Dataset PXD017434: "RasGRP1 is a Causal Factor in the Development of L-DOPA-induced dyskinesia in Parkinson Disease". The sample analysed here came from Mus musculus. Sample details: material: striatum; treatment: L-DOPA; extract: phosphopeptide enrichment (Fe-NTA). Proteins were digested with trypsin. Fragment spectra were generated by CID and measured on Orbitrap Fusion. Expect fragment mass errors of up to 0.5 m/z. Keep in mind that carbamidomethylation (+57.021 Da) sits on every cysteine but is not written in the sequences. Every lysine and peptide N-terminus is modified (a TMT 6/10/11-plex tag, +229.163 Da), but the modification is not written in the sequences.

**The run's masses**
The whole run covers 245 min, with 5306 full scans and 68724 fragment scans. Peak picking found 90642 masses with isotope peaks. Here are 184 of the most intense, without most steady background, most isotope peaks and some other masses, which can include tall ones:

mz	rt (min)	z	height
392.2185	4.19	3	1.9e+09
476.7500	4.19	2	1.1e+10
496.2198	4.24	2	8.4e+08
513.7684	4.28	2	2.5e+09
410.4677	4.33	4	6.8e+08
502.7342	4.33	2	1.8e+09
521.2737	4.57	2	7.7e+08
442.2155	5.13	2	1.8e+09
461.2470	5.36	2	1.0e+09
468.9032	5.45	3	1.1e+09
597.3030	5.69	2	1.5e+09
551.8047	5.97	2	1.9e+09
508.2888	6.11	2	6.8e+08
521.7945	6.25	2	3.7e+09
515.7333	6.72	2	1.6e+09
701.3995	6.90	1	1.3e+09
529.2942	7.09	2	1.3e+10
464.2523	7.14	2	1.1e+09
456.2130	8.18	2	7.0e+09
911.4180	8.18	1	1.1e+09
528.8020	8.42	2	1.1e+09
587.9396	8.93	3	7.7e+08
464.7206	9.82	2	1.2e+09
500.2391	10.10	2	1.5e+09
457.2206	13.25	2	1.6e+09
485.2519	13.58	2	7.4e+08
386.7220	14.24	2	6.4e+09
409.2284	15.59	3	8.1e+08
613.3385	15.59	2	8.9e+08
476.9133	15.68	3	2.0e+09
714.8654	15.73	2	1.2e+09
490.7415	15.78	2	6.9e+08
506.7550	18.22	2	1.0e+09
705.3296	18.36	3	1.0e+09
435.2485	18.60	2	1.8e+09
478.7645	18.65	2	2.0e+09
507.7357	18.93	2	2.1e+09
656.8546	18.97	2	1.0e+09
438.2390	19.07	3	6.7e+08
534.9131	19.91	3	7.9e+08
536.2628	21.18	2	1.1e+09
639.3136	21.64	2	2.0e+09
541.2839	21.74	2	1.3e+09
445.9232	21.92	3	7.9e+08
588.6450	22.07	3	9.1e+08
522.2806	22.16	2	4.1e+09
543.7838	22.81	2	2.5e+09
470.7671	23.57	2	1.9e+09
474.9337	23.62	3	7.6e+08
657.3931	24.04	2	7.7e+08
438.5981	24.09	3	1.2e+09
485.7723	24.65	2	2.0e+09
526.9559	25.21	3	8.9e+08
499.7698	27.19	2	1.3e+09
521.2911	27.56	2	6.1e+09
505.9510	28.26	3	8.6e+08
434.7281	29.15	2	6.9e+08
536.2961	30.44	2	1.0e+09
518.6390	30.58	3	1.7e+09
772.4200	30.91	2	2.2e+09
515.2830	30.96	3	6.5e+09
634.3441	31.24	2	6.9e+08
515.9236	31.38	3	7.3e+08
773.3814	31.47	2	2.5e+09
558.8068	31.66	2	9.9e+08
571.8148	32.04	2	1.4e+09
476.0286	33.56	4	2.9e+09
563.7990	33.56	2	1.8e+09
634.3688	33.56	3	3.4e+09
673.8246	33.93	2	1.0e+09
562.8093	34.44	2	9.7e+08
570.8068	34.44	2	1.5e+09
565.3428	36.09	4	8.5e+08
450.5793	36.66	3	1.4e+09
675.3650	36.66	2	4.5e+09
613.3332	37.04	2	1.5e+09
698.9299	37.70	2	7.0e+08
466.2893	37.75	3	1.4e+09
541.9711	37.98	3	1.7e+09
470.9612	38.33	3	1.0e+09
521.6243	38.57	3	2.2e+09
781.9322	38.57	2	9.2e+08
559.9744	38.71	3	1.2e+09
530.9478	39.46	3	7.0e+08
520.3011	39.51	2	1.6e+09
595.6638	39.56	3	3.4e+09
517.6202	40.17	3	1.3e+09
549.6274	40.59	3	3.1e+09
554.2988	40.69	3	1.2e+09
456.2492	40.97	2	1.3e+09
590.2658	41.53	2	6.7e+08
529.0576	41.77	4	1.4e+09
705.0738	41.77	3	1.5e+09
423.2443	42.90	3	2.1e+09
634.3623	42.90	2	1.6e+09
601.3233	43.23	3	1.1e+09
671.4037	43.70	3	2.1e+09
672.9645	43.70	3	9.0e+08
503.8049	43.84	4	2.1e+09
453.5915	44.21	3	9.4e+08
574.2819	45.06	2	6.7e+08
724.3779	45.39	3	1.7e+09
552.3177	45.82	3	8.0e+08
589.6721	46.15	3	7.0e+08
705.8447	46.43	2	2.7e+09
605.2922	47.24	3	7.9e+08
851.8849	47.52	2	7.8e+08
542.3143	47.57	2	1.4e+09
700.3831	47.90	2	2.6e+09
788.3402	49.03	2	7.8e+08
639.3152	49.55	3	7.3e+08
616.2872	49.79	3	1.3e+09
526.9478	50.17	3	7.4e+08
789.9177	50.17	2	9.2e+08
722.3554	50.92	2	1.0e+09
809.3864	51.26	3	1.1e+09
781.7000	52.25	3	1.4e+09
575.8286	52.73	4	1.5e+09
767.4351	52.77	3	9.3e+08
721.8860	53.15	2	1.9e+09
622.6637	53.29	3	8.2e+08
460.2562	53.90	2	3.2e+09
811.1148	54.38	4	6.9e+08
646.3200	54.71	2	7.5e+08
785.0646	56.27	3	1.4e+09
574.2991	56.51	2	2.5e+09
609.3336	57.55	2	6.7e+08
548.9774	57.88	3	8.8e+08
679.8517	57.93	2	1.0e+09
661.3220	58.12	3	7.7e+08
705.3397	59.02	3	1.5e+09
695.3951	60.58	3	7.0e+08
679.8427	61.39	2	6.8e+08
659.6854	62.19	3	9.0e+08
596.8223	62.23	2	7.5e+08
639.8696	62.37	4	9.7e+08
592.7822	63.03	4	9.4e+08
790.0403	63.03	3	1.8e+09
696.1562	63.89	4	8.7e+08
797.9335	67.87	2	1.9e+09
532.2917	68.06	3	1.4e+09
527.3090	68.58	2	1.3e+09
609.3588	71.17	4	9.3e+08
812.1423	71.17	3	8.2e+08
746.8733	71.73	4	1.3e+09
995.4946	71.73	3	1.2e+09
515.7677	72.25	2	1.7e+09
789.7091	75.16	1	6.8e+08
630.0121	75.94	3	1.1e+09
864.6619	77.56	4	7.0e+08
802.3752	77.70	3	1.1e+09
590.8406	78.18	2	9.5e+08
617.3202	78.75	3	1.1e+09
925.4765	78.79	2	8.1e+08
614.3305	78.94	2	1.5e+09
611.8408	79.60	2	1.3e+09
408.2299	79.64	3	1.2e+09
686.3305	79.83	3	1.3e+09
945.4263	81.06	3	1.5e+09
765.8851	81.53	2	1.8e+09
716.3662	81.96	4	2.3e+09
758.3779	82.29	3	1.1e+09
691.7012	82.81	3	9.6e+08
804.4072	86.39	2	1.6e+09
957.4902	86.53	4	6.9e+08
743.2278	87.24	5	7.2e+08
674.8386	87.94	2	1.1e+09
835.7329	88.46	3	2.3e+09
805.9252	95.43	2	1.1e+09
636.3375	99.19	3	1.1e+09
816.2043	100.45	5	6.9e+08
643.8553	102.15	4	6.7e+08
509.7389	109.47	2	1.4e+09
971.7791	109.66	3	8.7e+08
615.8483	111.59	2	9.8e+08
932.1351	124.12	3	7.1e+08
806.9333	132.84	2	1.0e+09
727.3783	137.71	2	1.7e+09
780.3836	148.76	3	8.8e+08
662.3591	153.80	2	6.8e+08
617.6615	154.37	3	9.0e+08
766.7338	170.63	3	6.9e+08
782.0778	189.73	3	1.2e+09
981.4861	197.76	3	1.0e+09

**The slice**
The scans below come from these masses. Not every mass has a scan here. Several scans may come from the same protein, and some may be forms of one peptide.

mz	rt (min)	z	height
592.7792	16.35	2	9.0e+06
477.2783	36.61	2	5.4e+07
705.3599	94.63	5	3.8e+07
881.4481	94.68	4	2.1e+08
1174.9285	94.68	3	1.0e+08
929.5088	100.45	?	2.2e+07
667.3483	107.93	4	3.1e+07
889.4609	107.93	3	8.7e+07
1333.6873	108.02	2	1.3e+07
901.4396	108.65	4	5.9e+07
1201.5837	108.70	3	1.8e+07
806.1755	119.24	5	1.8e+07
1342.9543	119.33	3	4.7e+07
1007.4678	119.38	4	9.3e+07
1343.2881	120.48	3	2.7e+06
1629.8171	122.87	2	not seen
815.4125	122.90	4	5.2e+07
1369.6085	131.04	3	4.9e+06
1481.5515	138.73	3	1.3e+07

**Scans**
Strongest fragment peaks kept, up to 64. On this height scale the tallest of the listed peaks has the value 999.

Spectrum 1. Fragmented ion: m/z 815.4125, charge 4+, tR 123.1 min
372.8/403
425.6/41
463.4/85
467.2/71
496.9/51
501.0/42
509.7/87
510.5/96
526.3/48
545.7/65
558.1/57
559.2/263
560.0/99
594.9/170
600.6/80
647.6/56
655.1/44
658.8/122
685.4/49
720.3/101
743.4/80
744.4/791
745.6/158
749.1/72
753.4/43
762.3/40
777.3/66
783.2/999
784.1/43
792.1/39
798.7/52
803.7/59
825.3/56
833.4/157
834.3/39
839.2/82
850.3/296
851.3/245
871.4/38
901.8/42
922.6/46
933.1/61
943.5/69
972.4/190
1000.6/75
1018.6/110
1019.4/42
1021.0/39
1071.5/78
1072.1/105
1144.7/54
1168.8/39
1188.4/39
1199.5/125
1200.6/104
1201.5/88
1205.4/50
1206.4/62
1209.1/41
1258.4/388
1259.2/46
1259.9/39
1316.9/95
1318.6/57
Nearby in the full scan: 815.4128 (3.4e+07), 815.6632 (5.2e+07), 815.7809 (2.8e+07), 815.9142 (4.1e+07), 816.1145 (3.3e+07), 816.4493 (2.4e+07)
Identified fragments:
  463.4 y2 +SK
  647.6 y4 +PS
  744.4 y5 +P
  372.8 y5^2+
  943.5 y7 +QA
  972.4 y18^2+
  1205.4 y23^2+
  1318.6 y25^2+ +PE
  1018.6 b8
  594.9 b10^2+ +VA
  1316.9 b11 +Q
  1258.4 b24^2+
  1209.1 b24-H3PO4^2+
  850.3 b6 or b15-H2O^2+
  1019.4 b8 isotope
Top hit: AAAT[Phospho]PEPAVAQPDSTALEGATGQAPPSSK
Est. probability: 90%
Protein: CaM kinase-like vesicle-associated protein (Camkv, Q3UHL1)

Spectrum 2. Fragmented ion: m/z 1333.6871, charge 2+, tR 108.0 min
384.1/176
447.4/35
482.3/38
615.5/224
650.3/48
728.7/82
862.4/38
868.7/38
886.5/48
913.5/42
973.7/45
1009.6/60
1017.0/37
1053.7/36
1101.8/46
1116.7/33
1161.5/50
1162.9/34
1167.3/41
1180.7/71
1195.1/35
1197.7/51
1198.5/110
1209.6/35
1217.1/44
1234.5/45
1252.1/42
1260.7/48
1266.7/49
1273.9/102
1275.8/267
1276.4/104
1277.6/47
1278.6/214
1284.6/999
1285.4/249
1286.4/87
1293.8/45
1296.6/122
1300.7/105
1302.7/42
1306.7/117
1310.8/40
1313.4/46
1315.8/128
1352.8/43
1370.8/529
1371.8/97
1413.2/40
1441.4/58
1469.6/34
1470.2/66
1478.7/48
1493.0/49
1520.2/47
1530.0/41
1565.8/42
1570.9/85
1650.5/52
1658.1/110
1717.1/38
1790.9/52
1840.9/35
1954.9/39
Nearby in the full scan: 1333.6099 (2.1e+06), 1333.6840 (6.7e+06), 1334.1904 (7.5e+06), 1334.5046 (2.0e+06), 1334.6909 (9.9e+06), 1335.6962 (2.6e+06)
Identified fragments:
  447.4 y2 +AK
  615.5 y4 +PA
  728.7 y5 +L
  886.5 y7 +SA
  973.7 y8 +S
  1101.8 y9 +Q
  1273.9 y11 +AT
  1370.8 y12 +P
  1570.9 y14 +TV
  1658.1 y15 +S
  482.3 b2 +AT[Phospho]
  650.3 b4 +PA
  1009.6 b7 +TEE
  1197.7 b9 +ST
  1296.6 b10 +V
  1565.8 b13 +PAT
  868.7 y7-H2O
  1352.8 y12-H2O
  384.1 b2-H3PO4
  862.4 b6-H2O
  1198.5 b10-H3PO4
  1278.6 b10-H2O
  1840.9 b17-H3PO4
  1284.6 precursor-H3PO4^2+
  1371.8 y12 isotope
Top hit: AT[Phospho]PATEESTVPATQSSALPAAK
Est. probability: 98%
Protein: CaM kinase-like vesicle-associated protein (Camkv, Q3UHL1)

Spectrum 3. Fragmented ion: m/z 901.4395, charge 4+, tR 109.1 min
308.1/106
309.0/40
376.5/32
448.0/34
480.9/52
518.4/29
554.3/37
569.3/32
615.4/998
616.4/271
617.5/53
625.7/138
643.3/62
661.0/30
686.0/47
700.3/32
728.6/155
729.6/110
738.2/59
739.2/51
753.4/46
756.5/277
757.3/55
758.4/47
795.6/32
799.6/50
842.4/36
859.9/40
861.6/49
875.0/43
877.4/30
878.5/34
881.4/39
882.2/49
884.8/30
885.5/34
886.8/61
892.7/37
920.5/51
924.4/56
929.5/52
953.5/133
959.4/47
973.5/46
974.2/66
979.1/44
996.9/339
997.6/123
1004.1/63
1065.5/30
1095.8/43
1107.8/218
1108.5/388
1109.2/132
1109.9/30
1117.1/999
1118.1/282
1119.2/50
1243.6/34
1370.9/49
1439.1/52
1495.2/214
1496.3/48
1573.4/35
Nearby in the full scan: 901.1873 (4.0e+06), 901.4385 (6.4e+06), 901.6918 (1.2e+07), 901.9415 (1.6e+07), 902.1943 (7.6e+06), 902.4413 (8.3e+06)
Compared with scan 2, this peptide measures about 936.37 Da heavier. Recurring here: scan 2's y4, y5, y7 and y12.
Identified fragments:
  518.4 y3 +AAK
  615.4 y4 +P
  308.1 y4^2+
  728.6 y5 +L
  799.6 y6 +A
  886.8 y7 +S
  1370.9 y12
  686.0 y12^2+
  569.3 b3 +SAT[Phospho]
  953.5 b7
  1117.1 b19^2+
  1495.2 b27^2+
  661.0 b11-H3PO4^2+
  795.6 b14-H3PO4^2+
  859.9 b15-H3PO4^2+
  924.4 b16-H3PO4^2+
  616.4 y4 isotope
Top hit: SAT[Phospho]PATDGRAT[Phospho]PATEESTVPATQSSALPAAK
Est. probability: 50%
Lower-ranked matches: S[Phospho]ATPATDGRAT[Phospho]PATEESTVPATQSSALPAAK (confidence 25%); SAT[Phospho]PAT[Phospho]DGRATPATEESTVPATQSSALPAAK (confidence 5%)
The site of the modification is ambiguous.
Protein: CaM kinase-like vesicle-associated protein (Camkv, Q3UHL1), if the peptide is right

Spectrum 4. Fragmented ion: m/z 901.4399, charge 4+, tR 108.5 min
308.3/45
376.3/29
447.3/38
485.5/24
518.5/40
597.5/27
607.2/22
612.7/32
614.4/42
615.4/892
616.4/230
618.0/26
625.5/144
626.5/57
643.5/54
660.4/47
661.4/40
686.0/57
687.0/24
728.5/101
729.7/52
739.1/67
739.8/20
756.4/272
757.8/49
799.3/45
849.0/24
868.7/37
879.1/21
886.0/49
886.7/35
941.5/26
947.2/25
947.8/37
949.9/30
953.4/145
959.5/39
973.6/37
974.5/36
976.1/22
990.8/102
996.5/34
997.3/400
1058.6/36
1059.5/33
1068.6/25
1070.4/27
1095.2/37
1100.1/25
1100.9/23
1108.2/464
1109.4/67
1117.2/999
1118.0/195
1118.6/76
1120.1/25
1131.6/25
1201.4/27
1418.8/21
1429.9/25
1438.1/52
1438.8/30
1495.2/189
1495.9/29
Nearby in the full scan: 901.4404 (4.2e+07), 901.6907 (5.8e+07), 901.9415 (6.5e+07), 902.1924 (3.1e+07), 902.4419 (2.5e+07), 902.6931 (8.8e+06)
Identified fragments:
  376.3 y1 +K
  447.3 y2 +A
  518.5 y3 +A
  615.4 y4 +P
  728.5 y5 +L
  953.4 b7
  1117.2 b19^2+
  1438.1 b26^2+
  1108.2 b19-H2O^2+
  616.4 y4 isotope
  729.7 y5 isotope
Top hit: SAT[Phospho]PATDGRAT[Phospho]PATEESTVPATQSSALPAAK
Est. probability: 35%
Lower-ranked matches: S[Phospho]ATPATDGRAT[Phospho]PATEESTVPATQSSALPAAK (confidence 10%); SAT[Phospho]PATDGRATPATEES[Phospho]TVPATQSSALPAAK (confidence 5%); SATPAT[Phospho]DGRAT[Phospho]PATEESTVPATQSSALPAAK (confidence 5%)
The site of the modification is ambiguous.
Protein: CaM kinase-like vesicle-associated protein (Camkv, Q3UHL1), if the peptide is right

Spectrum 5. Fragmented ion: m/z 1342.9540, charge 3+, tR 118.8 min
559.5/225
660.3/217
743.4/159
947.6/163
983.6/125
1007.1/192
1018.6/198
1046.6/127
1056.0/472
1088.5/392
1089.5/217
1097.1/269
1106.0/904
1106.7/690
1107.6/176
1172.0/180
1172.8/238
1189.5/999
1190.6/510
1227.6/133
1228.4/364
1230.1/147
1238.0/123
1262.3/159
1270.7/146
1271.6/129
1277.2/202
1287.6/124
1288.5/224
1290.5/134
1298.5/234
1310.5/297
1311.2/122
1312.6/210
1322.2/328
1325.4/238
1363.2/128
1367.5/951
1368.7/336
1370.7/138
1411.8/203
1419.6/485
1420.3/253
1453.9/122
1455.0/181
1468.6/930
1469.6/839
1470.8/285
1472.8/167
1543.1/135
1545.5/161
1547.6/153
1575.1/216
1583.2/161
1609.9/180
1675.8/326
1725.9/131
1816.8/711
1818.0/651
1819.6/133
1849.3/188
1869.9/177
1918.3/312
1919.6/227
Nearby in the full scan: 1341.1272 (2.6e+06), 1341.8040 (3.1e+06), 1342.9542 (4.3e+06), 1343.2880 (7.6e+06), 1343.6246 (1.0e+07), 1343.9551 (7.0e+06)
Identified fragments:
  660.3 y6
  1190.6 y12
  1287.6 y13 +P
  1468.6 y14 +T[Phospho]
  1007.1 y20^2+
  1106.0 y22^2+ +TP
  1227.6 y25^2+ +GSV
  1088.5 b10
  1189.5 b11 +T
  1816.8 b18
  1455.0 b29^2+
  1046.6 y21-H2O^2+
  1097.1 y22-H2O^2+
  1419.6 y29^2+ or b28^2+
  1725.9 y17 or b35-H2O^2+
  1310.5 precursor-H3PO4^3+
  1089.5 b10 isotope
  1469.6 y14 isotope
  1818.0 b18 isotope
Top hit: SATPATDGSATPATDGSVTPATDGSIT[Phospho]PATDGSVTPATDR
Est. probability: 40%
Lower-ranked matches: SATPATDGSATPATDGSVTPATDGSITPATDGS[Phospho]VTPATDR (confidence 20%); SATPATDGSATPATDGSVTPATDGSITPAT[Phospho]DGSVTPATDR (confidence 10%); SATPATDGSATPATDGSVTPATDGSITPATDGSVT[Phospho]PATDR (confidence 10%)
The site of the modification is ambiguous.
Protein: CaM kinase-like vesicle-associated protein (Camkv, Q3UHL1), if the peptide is right

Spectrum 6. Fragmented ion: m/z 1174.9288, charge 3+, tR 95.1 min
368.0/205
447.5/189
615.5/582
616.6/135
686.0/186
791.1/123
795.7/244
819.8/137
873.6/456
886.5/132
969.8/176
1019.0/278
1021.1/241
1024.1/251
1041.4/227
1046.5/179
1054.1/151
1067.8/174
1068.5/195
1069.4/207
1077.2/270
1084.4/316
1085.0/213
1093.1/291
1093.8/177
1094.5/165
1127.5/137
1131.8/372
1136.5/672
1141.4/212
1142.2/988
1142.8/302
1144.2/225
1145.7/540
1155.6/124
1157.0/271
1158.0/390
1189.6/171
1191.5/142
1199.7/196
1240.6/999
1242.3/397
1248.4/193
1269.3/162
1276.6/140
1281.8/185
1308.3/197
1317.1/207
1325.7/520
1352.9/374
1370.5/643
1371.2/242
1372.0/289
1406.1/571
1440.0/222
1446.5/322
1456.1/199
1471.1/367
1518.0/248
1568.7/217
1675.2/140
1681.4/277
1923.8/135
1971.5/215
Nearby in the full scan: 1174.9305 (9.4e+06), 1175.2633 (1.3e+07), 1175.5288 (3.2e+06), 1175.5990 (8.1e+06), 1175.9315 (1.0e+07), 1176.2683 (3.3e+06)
Relative to scan 2, this peptide measures about 856.40 Da heavier. Recurring here: scan 2's y2, y4 and y7.
Identified fragments:
  447.5 y2 +AK
  615.5 y4 +PA
  886.5 y7 +SAL
  686.0 y12^2+
  1093.1 y20^2+
  1325.7 y24^2+
  1518.0 y28^2+
  1568.7 y29^2+ +T
  873.6 b7
  1077.2 b19^2+
  1352.9 y12-H2O
  1084.4 y20-H2O^2+
  1248.4 y23-H3PO4^2+
  1240.6 b11-H3PO4
  1406.1 b27-H3PO4^2+
  1142.2 precursor-H3PO4^3+
  616.6 y4 isotope
Top hit: SATPATDGRAT[Phospho]PATEESTVPATQSSALPAAK
Est. probability: 75%
Protein: CaM kinase-like vesicle-associated protein (Camkv, Q3UHL1), if the peptide is right

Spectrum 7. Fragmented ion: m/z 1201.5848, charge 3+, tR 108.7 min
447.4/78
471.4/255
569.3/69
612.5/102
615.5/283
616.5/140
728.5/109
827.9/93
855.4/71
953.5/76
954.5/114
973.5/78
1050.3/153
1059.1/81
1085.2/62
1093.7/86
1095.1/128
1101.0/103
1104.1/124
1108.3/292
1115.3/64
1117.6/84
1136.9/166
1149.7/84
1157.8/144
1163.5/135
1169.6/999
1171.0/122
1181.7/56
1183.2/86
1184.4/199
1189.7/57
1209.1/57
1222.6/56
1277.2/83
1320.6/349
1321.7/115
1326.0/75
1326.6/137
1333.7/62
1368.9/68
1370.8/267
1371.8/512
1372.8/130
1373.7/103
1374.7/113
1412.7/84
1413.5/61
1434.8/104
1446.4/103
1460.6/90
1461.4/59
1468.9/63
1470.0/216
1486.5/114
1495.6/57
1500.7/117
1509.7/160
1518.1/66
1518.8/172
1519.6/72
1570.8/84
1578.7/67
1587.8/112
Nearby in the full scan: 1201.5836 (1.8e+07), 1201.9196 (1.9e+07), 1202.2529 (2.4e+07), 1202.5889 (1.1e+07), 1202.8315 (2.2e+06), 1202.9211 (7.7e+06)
Identified fragments:
  447.4 y2 +AK
  615.5 y4 +PA
  728.5 y5 +L
  1370.8 y12
  1470.0 y13 +V
  1570.8 y14 +T
  1326.0 y24^2+
  1518.1 y28^2+
  569.3 b3 +SAT[Phospho]
  953.5 b7
  1578.7 b29^2+
  1468.9 y28-H3PO4^2+
  471.4 b3-H3PO4
  855.4 b7-H3PO4
  1149.7 b9-NH3
  1320.6 b11-H3PO4
  1108.3 b19-H2O^2+
  616.5 y4 isotope
  1321.7 b11-H3PO4 isotope
Top hit: SAT[Phospho]PATDGRAT[Phospho]PATEESTVPATQSSALPAAK
Est. probability: 25%
Lower-ranked matches: SAT[Phospho]PATDGRATPATEES[Phospho]TVPATQSSALPAAK (confidence 15%); SAT[Phospho]PATDGRATPATEEST[Phospho]VPATQSSALPAAK (confidence 5%); SAT[Phospho]PATDGRATPAT[Phospho]EESTVPATQSSALPAAK (confidence 5%)
The site of the modification is ambiguous.
Protein: CaM kinase-like vesicle-associated protein (Camkv, Q3UHL1), if the peptide is right

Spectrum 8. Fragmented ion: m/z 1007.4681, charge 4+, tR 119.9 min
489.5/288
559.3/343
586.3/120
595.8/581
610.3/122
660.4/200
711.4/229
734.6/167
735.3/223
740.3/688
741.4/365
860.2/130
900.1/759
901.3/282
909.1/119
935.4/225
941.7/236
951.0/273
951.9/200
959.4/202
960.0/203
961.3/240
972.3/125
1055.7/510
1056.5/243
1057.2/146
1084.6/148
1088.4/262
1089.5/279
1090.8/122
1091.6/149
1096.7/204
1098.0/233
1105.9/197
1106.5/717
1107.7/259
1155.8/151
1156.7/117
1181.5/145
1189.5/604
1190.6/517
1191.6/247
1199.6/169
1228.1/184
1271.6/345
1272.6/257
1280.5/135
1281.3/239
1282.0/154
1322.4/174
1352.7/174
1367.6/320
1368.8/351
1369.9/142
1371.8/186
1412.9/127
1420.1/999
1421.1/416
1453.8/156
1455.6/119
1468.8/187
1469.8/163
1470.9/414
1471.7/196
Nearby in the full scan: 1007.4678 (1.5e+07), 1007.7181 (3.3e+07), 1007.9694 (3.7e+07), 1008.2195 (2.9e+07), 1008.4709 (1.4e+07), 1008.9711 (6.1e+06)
Identified fragments:
  559.3 y5
  740.3 y6 +T[Phospho]
  1199.6 y11
  1367.6 y13 +PA
  1468.8 y14 +T
  1055.7 y21^2+
  1155.8 y23^2+ +VT
  1420.1 y29^2+
  489.5 b3 +SAT
  586.3 b4 +P
  1088.4 b10
  1189.5 b11 +T
  1280.5 b26^2+
  1181.5 y11-H2O
  1057.2 y22-H3PO4^2+
  741.4 y6 isotope
  1190.6 b11 isotope
  1469.8 y14 isotope
Top hit: SATPATDGSATPATDGSVTPATDGSITPATDGSVT[Phospho]PATDR
Est. probability: 65%
Lower-ranked matches: SATPATDGSATPATDGSVTPATDGSITPATDGS[Phospho]VTPATDR (confidence 15%)
The site of the modification is ambiguous.
Protein: CaM kinase-like vesicle-associated protein (Camkv, Q3UHL1), if the peptide is right

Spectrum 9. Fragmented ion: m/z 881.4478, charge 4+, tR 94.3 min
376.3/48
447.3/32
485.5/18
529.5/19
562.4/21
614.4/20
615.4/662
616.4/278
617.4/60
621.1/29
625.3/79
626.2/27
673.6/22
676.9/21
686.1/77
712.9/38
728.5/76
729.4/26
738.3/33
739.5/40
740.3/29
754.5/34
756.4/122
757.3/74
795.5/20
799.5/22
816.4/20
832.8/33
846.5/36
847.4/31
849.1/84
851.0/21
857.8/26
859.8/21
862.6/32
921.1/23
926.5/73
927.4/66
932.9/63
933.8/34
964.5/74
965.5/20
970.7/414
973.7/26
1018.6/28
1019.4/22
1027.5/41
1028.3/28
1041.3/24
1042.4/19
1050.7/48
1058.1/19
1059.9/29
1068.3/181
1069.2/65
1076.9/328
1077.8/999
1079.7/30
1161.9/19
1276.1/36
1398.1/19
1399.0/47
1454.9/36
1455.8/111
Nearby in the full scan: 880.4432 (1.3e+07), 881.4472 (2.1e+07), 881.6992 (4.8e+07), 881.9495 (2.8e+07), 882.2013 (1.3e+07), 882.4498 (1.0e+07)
Identified fragments:
  376.3 y1 +K
  447.3 y2 +A
  615.4 y4 +PA
  728.5 y5 +L
  799.5 y6 +A
  973.7 y8 +SS
  1027.5 b18^2+
  1068.3 b19-H2O^2+
  1076.9 b19^2+ or b20-H3PO4^2+
  616.4 y4 isotope
  729.4 y5 isotope
Top hit: SATPATDGRAT[Phospho]PATEESTVPATQSSALPAAK
Est. probability: 30%
Lower-ranked matches: SAT[Phospho]PATDGRATPATEESTVPATQSSALPAAK (confidence 20%); SATPATDGRATPATEES[Phospho]TVPATQSSALPAAK (confidence 20%); SATPATDGRATPAT[Phospho]EESTVPATQSSALPAAK (confidence 5%)
The site of the modification is ambiguous.
Protein: CaM kinase-like vesicle-associated protein (Camkv, Q3UHL1), if the peptide is right

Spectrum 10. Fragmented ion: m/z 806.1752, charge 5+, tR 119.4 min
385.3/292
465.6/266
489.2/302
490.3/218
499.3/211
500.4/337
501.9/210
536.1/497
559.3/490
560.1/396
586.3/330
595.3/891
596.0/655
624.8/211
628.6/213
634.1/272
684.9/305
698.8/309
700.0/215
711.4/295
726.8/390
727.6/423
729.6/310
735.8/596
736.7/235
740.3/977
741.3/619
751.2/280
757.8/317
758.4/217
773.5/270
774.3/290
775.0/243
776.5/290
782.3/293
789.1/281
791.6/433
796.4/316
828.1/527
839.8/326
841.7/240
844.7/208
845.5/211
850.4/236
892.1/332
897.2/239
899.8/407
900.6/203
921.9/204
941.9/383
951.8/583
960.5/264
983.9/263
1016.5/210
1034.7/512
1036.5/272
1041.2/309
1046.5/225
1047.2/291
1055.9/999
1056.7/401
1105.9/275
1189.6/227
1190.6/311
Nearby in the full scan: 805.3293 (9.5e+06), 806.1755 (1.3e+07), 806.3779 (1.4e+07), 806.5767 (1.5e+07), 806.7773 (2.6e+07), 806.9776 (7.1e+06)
Identified fragments:
  559.3 y5
  740.3 y6 +T[Phospho]
  1055.9 y21^2+
  1105.9 y22^2+ +T
  489.2 b3 +SAT
  586.3 b4 +P
  758.4 b6 +AT
  1189.6 b11
Top hit: SATPATDGSATPATDGSVTPATDGSITPATDGSVT[Phospho]PATDR
Est. probability: 30%
Lower-ranked matches: SATPATDGSATPATDGSVTPATDGSIT[Phospho]PATDGSVTPATDR (confidence 15%); SATPATDGSATPATDGSVT[Phospho]PATDGSITPATDGSVTPATDR (confidence 15%); SATPATDGSATPATDGS[Phospho]VTPATDGSITPATDGSVTPATDR (confidence 5%)
The site of the modification is ambiguous.
Protein: CaM kinase-like vesicle-associated protein (Camkv, Q3UHL1), if the peptide is right

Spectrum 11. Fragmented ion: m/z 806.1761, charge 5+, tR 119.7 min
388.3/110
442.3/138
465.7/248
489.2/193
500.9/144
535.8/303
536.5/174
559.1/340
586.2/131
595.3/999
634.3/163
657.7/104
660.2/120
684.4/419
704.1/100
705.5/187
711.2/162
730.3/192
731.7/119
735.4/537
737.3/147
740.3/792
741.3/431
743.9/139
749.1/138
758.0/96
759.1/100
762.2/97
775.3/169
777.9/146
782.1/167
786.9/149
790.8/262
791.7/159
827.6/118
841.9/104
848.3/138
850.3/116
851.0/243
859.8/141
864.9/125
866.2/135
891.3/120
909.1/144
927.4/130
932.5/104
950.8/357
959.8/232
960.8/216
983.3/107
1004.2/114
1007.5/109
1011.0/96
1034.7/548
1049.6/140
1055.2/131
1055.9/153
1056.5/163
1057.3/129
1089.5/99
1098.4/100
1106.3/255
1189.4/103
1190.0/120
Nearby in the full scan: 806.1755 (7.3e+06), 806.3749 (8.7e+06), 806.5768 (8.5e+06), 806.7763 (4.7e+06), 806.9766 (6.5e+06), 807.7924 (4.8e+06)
Identified fragments:
  559.1 y5
  740.3 y6 +T[Phospho]
  983.3 y9 +GSV
  1098.4 y10 +D
  684.4 y13^2+ +PAT
  388.3 b2 +SA
  489.2 b3 +T
  586.2 b4 +P
  595.3 b11^2+
  1034.7 b21-H2O^2+
  786.9 precursor-H3PO4^5+
  741.3 y6 isotope
Top hit: SATPATDGSATPATDGSVTPATDGSITPATDGSVT[Phospho]PATDR
Est. probability: 60%
Lower-ranked matches: SATPATDGSATPATDGSVTPATDGSITPATDGS[Phospho]VTPATDR (confidence 25%)
The site of the modification is ambiguous.
Protein: CaM kinase-like vesicle-associated protein (Camkv, Q3UHL1)

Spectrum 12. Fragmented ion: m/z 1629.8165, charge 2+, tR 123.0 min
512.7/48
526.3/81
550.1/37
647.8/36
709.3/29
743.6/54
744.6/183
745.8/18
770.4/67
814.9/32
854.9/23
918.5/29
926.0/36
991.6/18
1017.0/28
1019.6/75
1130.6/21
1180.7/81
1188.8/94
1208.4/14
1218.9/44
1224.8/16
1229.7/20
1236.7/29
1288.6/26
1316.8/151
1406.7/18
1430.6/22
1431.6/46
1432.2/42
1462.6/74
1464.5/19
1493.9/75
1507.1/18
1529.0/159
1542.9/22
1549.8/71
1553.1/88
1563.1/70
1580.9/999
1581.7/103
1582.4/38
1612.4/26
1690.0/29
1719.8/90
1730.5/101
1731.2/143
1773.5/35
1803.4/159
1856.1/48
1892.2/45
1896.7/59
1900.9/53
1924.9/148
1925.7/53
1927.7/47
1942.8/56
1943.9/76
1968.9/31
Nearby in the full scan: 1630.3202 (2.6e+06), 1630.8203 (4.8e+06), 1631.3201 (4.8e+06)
The same neutral mass as scan 1, at another charge and at about the same time. The peaks in common include scan 1's b11, y4 and y5.
Identified fragments:
  647.8 y4
  744.6 y5 +P
  1229.7 y11
  1542.9 y14 +ALE
  1731.2 y16 +ST
  1188.8 b10
  1316.8 b11 +Q
  1529.0 b13 +PD
  1900.9 b17
  1924.9 y18-H2O
  526.3 b4-H3PO4
  1019.6 b9-H3PO4
  1218.9 b11-H3PO4
  1690.0 b16-H3PO4
  1580.9 precursor-H3PO4^2+
  1925.7 y18-H2O isotope
Top hit: AAAT[Phospho]PEPAVAQPDSTALEGATGQAPPSSK
Est. probability: 90%
Protein: CaM kinase-like vesicle-associated protein (Camkv, Q3UHL1)

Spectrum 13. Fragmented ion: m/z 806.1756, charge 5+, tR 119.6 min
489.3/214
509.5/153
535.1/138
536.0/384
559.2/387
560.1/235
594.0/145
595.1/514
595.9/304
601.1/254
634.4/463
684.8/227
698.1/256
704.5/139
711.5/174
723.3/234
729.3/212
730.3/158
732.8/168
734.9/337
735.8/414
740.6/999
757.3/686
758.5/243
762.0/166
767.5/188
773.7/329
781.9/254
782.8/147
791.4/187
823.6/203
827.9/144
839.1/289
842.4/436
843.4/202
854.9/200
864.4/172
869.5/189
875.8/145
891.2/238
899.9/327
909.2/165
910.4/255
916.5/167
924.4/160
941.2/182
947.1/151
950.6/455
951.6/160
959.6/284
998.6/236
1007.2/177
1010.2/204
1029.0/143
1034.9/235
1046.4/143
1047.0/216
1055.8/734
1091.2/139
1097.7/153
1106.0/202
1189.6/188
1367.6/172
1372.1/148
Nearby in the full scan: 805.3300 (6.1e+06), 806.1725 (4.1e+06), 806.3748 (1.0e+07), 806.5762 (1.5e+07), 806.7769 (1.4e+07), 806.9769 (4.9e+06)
Identified fragments:
  559.2 y5
  1367.6 y13
  734.9 y14^2+ +T
  791.4 y15^2+ +I
  1007.2 y20^2+
  1055.8 y21^2+ +P
  1106.0 y22^2+ +T
  489.3 b3 +SAT
  1189.6 b11
  723.3 y6-NH3
Top hit: SATPATDGSATPATDGSVTPATDGSITPATDGSVT[Phospho]PATDR
Est. probability: 85%
Protein: CaM kinase-like vesicle-associated protein (Camkv, Q3UHL1)

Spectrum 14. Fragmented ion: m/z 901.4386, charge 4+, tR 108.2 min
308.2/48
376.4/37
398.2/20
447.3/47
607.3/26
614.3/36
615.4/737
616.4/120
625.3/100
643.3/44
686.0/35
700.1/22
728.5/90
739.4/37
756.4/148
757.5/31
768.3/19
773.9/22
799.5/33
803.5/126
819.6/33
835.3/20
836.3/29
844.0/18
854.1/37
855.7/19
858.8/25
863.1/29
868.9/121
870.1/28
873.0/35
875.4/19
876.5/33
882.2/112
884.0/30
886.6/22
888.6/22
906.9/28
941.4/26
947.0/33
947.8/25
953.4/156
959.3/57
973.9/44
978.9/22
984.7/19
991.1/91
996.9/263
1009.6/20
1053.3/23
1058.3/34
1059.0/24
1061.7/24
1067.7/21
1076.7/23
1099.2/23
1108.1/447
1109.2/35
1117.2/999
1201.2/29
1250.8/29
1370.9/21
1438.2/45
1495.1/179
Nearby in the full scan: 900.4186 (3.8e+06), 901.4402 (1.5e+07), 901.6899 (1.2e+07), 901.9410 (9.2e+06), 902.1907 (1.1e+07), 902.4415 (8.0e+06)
Identified fragments:
  376.4 y1 +K
  447.3 y2 +A
  615.4 y4 +PA
  308.2 y4^2+
  728.5 y5 +L
  799.5 y6 +A
  886.6 y7 +S
  1370.9 y12
  686.0 y12^2+
  953.4 b7
  868.9 b15^2+
  1117.2 b19^2+
  1201.2 b21^2+ +PA
  1438.2 b26^2+
  1495.1 b27^2+ +L
  1108.1 b19-H2O^2+
  616.4 y4 isotope
Top hit: SAT[Phospho]PATDGRATPATEES[Phospho]TVPATQSSALPAAK
Est. probability: 20%
Lower-ranked matches: SATPATDGRAT[Phospho]PATEES[Phospho]TVPATQSSALPAAK (confidence 20%); SAT[Phospho]PATDGRATPATEEST[Phospho]VPATQSSALPAAK (confidence 10%); SATPATDGRAT[Phospho]PATEEST[Phospho]VPATQSSALPAAK (confidence 10%)
The site of the modification is ambiguous.
Protein: CaM kinase-like vesicle-associated protein (Camkv, Q3UHL1), if the peptide is right

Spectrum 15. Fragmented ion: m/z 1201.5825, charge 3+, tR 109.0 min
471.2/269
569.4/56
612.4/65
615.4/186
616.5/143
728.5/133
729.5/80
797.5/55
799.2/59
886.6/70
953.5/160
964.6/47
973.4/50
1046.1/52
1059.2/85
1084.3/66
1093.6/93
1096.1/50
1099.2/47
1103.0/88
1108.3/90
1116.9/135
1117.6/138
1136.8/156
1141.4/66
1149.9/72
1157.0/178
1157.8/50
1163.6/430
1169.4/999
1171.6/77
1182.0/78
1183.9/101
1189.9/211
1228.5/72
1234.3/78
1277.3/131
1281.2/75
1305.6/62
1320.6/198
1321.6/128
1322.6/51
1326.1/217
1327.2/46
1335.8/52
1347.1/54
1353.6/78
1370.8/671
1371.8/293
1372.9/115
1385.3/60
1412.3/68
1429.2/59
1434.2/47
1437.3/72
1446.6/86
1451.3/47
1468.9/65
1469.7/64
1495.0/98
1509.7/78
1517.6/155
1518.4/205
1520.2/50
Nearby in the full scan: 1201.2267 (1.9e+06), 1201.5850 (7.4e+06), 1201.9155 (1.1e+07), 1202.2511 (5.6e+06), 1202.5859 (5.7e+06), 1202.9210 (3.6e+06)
Identified fragments:
  615.4 y4
  728.5 y5 +L
  886.6 y7 +SA
  1370.8 y12
  1183.9 y21^2+
  1326.1 y24^2+ +GRA
  1517.6 y28^2+
  569.4 b3 +SAT[Phospho]
  953.5 b7
  1495.0 b27^2+
  1468.9 y28-H3PO4^2+
  471.2 b3-H3PO4
  1320.6 b11-H3PO4
  1108.3 b19-H2O^2+
  1429.2 b26-H2O^2+
  1116.9 b20-H3PO4^2+ or b19^2+
  1169.4 precursor-H3PO4^3+
  729.5 y5 isotope
  1321.6 b11-H3PO4 isotope
  1371.8 y12 isotope
Top hit: SAT[Phospho]PATDGRAT[Phospho]PATEESTVPATQSSALPAAK
Est. probability: 35%
Lower-ranked matches: SAT[Phospho]PATDGRATPATEES[Phospho]TVPATQSSALPAAK (confidence 15%); SAT[Phospho]PATDGRATPATEEST[Phospho]VPATQSSALPAAK (confidence 10%); S[Phospho]ATPATDGRAT[Phospho]PATEESTVPATQSSALPAAK (confidence 10%)
The site of the modification is ambiguous.
Protein: CaM kinase-like vesicle-associated protein (Camkv, Q3UHL1), if the peptide is right

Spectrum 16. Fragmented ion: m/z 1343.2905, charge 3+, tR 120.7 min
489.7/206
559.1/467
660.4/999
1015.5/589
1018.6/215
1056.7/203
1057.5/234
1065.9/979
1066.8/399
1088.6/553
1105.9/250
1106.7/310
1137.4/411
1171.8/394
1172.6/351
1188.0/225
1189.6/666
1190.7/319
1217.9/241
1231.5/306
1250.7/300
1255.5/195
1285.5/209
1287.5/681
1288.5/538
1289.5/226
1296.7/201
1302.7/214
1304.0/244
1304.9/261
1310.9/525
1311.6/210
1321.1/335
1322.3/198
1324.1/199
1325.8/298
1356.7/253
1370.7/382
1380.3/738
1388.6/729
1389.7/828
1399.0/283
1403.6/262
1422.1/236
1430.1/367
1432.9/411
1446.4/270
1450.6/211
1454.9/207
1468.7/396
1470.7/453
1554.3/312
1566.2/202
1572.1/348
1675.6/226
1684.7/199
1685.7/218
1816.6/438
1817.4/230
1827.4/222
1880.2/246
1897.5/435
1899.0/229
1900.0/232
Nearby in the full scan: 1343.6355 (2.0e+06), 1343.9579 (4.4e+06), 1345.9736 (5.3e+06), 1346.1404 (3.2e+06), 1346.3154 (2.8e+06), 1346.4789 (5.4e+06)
Identified fragments:
  559.1 y5
  660.4 y6 +T
  1018.6 y10
  1287.5 y13 +PAT
  1388.6 y14 +T
  1015.5 y21^2+
  1105.9 y22^2+ +T[Phospho]
  1285.5 y26^2+
  1088.6 b10
  1189.6 b11 +T
  1816.6 b18
  1454.9 b29^2+
  1684.7 b34^2+
  1288.5 y13 isotope
  1817.4 b18 isotope
Top hit: SATPATDGSATPATDGSVT[Phospho]PATDGSITPATDGSVTPATDR picked at isotope +1
Est. probability: 40%
Lower-ranked matches: SATPATDGSATPATDGS[Phospho]VTPATDGSITPATDGSVTPATDR picked at isotope +1 (confidence 10%); SAT[Phospho]PATDGSATPATDGSVTPATDGSITPATDGSVTPATDR picked at isotope +1 (confidence 10%); SATPATDGSATPAT[Phospho]DGSVTPATDGSITPATDGSVTPATDR picked at isotope +1 (confidence 10%)
The site of the modification is ambiguous.
Protein: CaM kinase-like vesicle-associated protein (Camkv, Q3UHL1), if the peptide is right

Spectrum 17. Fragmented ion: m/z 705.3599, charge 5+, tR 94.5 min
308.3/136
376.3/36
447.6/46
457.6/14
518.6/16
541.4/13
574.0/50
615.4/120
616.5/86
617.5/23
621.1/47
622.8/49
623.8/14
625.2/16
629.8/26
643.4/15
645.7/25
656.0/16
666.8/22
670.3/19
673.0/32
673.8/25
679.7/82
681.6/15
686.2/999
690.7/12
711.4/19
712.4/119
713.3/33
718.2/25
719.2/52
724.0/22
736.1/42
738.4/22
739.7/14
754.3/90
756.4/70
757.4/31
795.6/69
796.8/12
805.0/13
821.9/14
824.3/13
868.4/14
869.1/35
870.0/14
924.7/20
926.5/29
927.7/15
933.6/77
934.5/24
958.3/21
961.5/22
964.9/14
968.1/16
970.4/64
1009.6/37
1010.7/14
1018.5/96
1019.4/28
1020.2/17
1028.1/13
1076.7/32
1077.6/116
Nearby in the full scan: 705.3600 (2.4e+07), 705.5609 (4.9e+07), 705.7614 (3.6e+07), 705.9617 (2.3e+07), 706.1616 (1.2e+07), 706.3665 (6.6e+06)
Identified fragments:
  376.3 y1 +K
  615.4 y4 +PAA
  308.3 y4^2+
  754.3 b13^2+
  869.1 b15^2+ +TE
  933.6 b16^2+ +E
  621.1 b11-H3PO4^2+
  1018.5 b18-H2O^2+
  1076.7 b20-H3PO4^2+
  686.2 precursor-H3PO4^5+
Top hit: SATPATDGRAT[Phospho]PATEESTVPATQSSALPAAK
Est. probability: 30%
Lower-ranked matches: SAT[Phospho]PATDGRATPATEESTVPATQSSALPAAK (confidence 25%); SATPAT[Phospho]DGRATPATEESTVPATQSSALPAAK (confidence 10%); SATPATDGRATPAT[Phospho]EESTVPATQSSALPAAK (confidence 5%)
The site of the modification is ambiguous.
Protein: CaM kinase-like vesicle-associated protein (Camkv, Q3UHL1), if the peptide is right

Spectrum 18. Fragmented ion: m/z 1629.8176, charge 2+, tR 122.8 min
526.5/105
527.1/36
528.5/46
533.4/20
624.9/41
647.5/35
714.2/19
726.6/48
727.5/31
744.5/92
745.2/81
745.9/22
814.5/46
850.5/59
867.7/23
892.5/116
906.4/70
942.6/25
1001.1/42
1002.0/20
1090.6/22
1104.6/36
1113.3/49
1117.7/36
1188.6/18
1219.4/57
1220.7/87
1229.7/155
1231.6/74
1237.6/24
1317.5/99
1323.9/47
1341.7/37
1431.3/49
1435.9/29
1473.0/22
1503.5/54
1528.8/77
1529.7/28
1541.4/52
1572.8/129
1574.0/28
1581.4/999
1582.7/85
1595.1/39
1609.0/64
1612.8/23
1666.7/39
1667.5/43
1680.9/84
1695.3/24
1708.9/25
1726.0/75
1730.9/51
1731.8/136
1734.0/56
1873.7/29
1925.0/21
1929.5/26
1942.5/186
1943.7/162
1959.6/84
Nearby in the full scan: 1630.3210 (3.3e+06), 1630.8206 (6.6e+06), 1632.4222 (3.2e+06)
Same precursor as scan 12 and at about the same time. Shared peaks include scan 12's b10, b13, y4, y5, y11 and y16.
Identified fragments:
  647.5 y4
  744.5 y5 +P
  1229.7 y11
  1730.9 y16
  850.5 b6
  1117.7 b9 +PAV
  1188.6 b10 +A
  1528.8 b13 +QPD
  533.4 y3-NH3
  1341.7 y12-NH3
  1925.0 y18-H2O
  526.5 b4-H3PO4
  1090.6 b10-H3PO4
  1529.7 b13 isotope
Top hit: AAAT[Phospho]PEPAVAQPDSTALEGATGQAPPSSK
Est. probability: 90%
Protein: CaM kinase-like vesicle-associated protein (Camkv, Q3UHL1)

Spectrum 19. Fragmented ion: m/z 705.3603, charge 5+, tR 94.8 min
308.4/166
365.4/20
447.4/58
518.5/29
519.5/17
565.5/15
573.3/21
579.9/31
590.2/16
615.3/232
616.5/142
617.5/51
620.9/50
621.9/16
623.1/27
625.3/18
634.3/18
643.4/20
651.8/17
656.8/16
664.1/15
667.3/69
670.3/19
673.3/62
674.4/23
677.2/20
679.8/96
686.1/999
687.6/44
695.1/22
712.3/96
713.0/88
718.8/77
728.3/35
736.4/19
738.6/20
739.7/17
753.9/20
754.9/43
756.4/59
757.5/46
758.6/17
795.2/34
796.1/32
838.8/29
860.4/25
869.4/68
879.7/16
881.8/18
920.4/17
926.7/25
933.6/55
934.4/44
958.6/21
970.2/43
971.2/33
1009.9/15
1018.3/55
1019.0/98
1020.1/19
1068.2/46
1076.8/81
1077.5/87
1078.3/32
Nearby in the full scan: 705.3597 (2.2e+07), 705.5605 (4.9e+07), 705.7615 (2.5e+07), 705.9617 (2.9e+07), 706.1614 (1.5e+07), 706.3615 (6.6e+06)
Against scan 2, this peptide measures about 856.41 Da heavier. Shared peaks include scan 2's y2, y4 and y5.
Identified fragments:
  447.4 y2 +AK
  518.5 y3 +A
  615.3 y4 +P
  308.4 y4^2+
  728.3 y5 +L
  958.6 y17^2+
  933.6 b16^2+
  620.9 b11-H3PO4^2+
  1076.8 b20-H3PO4^2+ or b19^2+
  686.1 precursor-H3PO4^5+
Top hit: SATPATDGRAT[Phospho]PATEESTVPATQSSALPAAK
Est. probability: 55%
Lower-ranked matches: SAT[Phospho]PATDGRATPATEESTVPATQSSALPAAK (confidence 20%); SATPAT[Phospho]DGRATPATEESTVPATQSSALPAAK (confidence 5%); S[Phospho]ATPATDGRATPATEESTVPATQSSALPAAK (confidence 5%)
The site of the modification is ambiguous.
Protein: CaM kinase-like vesicle-associated protein (Camkv, Q3UHL1)

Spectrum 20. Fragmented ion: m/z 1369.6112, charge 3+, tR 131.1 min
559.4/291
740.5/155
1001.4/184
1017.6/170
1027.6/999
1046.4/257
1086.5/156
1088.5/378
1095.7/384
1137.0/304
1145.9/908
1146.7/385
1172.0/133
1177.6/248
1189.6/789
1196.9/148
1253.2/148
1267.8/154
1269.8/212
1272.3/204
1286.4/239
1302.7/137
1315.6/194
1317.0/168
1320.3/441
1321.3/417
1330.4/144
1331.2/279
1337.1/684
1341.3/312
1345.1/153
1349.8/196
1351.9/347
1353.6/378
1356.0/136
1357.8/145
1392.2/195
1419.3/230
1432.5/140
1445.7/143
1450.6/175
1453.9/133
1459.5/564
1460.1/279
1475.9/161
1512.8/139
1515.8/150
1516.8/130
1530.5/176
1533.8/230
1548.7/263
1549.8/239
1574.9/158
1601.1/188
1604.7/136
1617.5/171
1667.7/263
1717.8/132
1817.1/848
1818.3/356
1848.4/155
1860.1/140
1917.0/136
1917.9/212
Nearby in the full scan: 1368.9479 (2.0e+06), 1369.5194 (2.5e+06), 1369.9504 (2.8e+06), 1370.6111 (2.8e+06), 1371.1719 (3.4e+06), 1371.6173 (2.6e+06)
Identified fragments:
  559.4 y5
  1548.7 y14
  1095.7 y21^2+
  1145.9 y22^2+ +T
  1267.8 y25^2+ +GSV
  1459.5 y29^2+
  1017.6 b9
  1088.5 b10 +A
  1189.6 b11 +T
  1357.8 b13 +PA
  1717.8 b17
  1817.1 b18 +V
  1419.3 b28^2+
  1086.5 y21-H2O^2+
  1445.7 b29-H2O^2+
  740.5 y6 or b6-H2O
  1450.6 y14-H3PO4 or y29-H2O^2+
  1917.9 b19 or b39-H3PO4^2+
  1337.1 precursor-H3PO4^3+
  1549.8 y14 isotope
Top hit: SATPATDGSATPATDGSVTPATDGSIT[Phospho]PATDGSVT[Phospho]PATDR
Est. probability: 35%
Lower-ranked matches: SATPATDGSATPATDGSVTPATDGSIT[Phospho]PATDGS[Phospho]VTPATDR (confidence 15%); SATPATDGSATPATDGSVTPATDGSITPATDGS[Phospho]VT[Phospho]PATDR (confidence 10%); SATPATDGSATPATDGSVTPATDGSITPAT[Phospho]DGSVT[Phospho]PATDR (confidence 5%)
The site of the modification is ambiguous.
Protein: CaM kinase-like vesicle-associated protein (Camkv, Q3UHL1), if the peptide is right

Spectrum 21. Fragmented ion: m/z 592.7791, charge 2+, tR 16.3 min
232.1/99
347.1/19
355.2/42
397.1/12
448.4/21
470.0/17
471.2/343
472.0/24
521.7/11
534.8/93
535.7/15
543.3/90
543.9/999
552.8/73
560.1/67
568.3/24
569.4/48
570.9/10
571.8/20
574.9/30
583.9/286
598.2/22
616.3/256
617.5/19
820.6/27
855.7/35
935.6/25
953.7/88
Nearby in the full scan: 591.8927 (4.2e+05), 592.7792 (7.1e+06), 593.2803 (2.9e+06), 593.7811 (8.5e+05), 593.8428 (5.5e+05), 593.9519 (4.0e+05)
Identified fragments:
  232.1 y2 +GR
  448.4 y4 +TD
  616.3 y6 +PA
  569.4 b3 +SAT[Phospho]
  953.7 b7
  598.2 y6-H2O
  471.2 b3-H3PO4
  568.3 b4-H3PO4
  820.6 b6-H2O
  855.7 b7-H3PO4
  935.6 b7-H2O
  543.9 precursor-H3PO4^2+
  583.9 precursor-H2O^2+
  472.0 b3-H3PO4 isotope
  617.5 y6 isotope
Top hit: SAT[Phospho]PATDGR
Est. probability: 65%
Lower-ranked matches: S[Phospho]ATPATDGR (confidence 35%)
The site of the modification is ambiguous.
Protein: CaM kinase-like vesicle-associated protein (Camkv, Q3UHL1)

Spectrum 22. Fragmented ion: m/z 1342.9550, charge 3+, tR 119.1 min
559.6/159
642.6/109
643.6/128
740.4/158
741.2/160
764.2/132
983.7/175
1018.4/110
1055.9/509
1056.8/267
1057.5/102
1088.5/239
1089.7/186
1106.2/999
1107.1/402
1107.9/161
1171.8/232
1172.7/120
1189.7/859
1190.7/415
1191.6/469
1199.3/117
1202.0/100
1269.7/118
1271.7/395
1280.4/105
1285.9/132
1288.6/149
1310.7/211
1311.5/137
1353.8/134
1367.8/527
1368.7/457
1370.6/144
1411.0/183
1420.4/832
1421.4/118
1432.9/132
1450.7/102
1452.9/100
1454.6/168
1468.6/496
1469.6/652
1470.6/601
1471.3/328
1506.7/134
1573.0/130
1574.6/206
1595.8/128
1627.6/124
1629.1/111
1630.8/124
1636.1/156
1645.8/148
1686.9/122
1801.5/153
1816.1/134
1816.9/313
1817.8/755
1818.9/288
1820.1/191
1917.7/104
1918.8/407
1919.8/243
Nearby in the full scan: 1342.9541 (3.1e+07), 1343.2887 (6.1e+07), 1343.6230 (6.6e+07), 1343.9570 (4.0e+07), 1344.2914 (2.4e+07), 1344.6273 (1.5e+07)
Same neutral mass as scan 13, at another charge and at about the same time. Recurring here: that scan's b11, y13, y21^2+ and y22^2+.
Identified fragments:
  740.4 y6
  983.7 y9 +GSV
  1367.8 y13
  1468.6 y14 +T
  1055.9 y21^2+
  1106.2 y22^2+ +T
  1088.5 b10
  1189.7 b11 +T
  1630.8 b16
  1816.9 b18 +SV
  1280.4 b26^2+
  1269.7 y13-H3PO4
  1450.7 y14-H2O
  1199.3 y24^2+ or y11
  1310.7 precursor-H3PO4^3+
  1190.7 b11 isotope
  1368.7 y13 isotope
Top hit: SATPATDGSATPATDGSVTPATDGSITPATDGSVT[Phospho]PATDR
Est. probability: 65%
Lower-ranked matches: SATPATDGSATPATDGSVTPATDGSITPATDGS[Phospho]VTPATDR (confidence 10%); SATPATDGSATPATDGSVTPATDGSITPAT[Phospho]DGSVTPATDR (confidence 5%)
The site of the modification is ambiguous.
Protein: CaM kinase-like vesicle-associated protein (Camkv, Q3UHL1), if the peptide is right

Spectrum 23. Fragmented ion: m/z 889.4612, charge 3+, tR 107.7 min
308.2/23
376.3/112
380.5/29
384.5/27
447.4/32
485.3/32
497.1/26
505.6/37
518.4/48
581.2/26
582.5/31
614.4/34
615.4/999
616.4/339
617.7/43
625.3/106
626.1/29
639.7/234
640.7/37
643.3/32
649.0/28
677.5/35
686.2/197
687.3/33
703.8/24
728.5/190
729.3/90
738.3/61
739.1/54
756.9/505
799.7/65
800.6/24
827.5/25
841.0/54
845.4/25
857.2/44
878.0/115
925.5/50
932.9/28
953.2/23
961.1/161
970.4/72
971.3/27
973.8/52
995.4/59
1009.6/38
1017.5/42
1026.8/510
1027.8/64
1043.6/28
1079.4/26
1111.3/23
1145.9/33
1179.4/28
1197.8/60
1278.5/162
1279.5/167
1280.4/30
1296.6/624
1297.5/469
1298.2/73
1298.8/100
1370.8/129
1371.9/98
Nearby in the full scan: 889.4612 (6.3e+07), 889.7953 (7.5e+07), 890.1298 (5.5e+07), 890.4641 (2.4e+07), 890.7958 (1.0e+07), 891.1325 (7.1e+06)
The same neutral mass as scan 2, in a different charge state and at about the same time. Shared peaks include scan 2's b10, y2, y4, y5 and y12.
Identified fragments:
  376.3 y1 +K
  447.4 y2 +A
  518.4 y3 +A
  615.4 y4 +P
  308.2 y4^2+
  728.5 y5 +L
  1370.8 y12
  686.2 y12^2+
  1296.6 b10
  1026.8 b18^2+
  1278.5 b10-H2O
  1279.5 b10-NH3
  925.5 b16-H2O^2+
  961.1 b17-H2O^2+
  1017.5 b18-H2O^2+
  616.4 y4 isotope
  729.3 y5 isotope
  1280.4 b10-NH3 isotope
  1297.5 b10 isotope
  1371.9 y12 isotope
Top hit: AT[Phospho]PATEESTVPATQSSALPAAK
Est. probability: 65%
Lower-ranked matches: ATPAT[Phospho]EESTVPATQSSALPAAK (confidence 20%); ATPATEES[Phospho]TVPATQSSALPAAK (confidence 15%)
The site of the modification is ambiguous.
Protein: CaM kinase-like vesicle-associated protein (Camkv, Q3UHL1)

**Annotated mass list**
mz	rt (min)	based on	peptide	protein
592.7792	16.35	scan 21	SAT[Phospho]PATDGR (site uncertain)	Camkv
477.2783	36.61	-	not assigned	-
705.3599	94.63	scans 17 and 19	SATPATDGRAT[Phospho]PATEESTVPATQSSALPAAK (site uncertain)	Camkv
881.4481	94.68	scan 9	SATPATDGRAT[Phospho]PATEESTVPATQSSALPAAK (only a guess)	Camkv, if the peptide is right
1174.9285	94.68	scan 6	SATPATDGRAT[Phospho]PATEESTVPATQSSALPAAK (uncertain)	Camkv, if the peptide is right
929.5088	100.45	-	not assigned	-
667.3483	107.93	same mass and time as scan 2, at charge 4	AT[Phospho]PATEESTVPATQSSALPAAK	Camkv
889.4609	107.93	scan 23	AT[Phospho]PATEESTVPATQSSALPAAK (site uncertain)	Camkv
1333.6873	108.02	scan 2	AT[Phospho]PATEESTVPATQSSALPAAK	Camkv
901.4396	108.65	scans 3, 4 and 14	SAT[Phospho]PATDGRAT[Phospho]PATEESTVPATQSSALPAAK (uncertain)	Camkv, if the peptide is right
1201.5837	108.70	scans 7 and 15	SAT[Phospho]PATDGRAT[Phospho]PATEESTVPATQSSALPAAK (only a guess)	Camkv, if the peptide is right
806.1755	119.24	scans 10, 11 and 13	SATPATDGSATPATDGSVTPATDGSITPATDGSVT[Phospho]PATDR	Camkv
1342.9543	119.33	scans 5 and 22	SATPATDGSATPATDGSVTPATDGSITPATDGSVT[Phospho]PATDR (uncertain)	Camkv, if the peptide is right
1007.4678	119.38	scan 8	SATPATDGSATPATDGSVTPATDGSITPATDGSVT[Phospho]PATDR (uncertain)	Camkv, if the peptide is right
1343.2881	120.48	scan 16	SATPATDGSATPATDGSVT[Phospho]PATDGSITPATDGSVTPATDR picked at isotope +1 (only a guess)	Camkv, if the peptide is right
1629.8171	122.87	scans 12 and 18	AAAT[Phospho]PEPAVAQPDSTALEGATGQAPPSSK	Camkv
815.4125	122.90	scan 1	AAAT[Phospho]PEPAVAQPDSTALEGATGQAPPSSK	Camkv
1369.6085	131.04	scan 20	SATPATDGSATPATDGSVTPATDGSIT[Phospho]PATDGSVT[Phospho]PATDR (only a guess)	Camkv, if the peptide is right
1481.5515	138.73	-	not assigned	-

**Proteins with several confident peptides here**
- Scans 1, 2, 11, 12, 13, 18, 19, 21 and 23: 5 peptides of CaM kinase-like vesicle-associated protein (Camkv, Q3UHL1). These scans cover residues 396-495 of its 512 residues. Scans 3, 4, 5, 6, 7, 8, 9, 10, 14, 15, 16, 17, 20 and 22 may belong here too.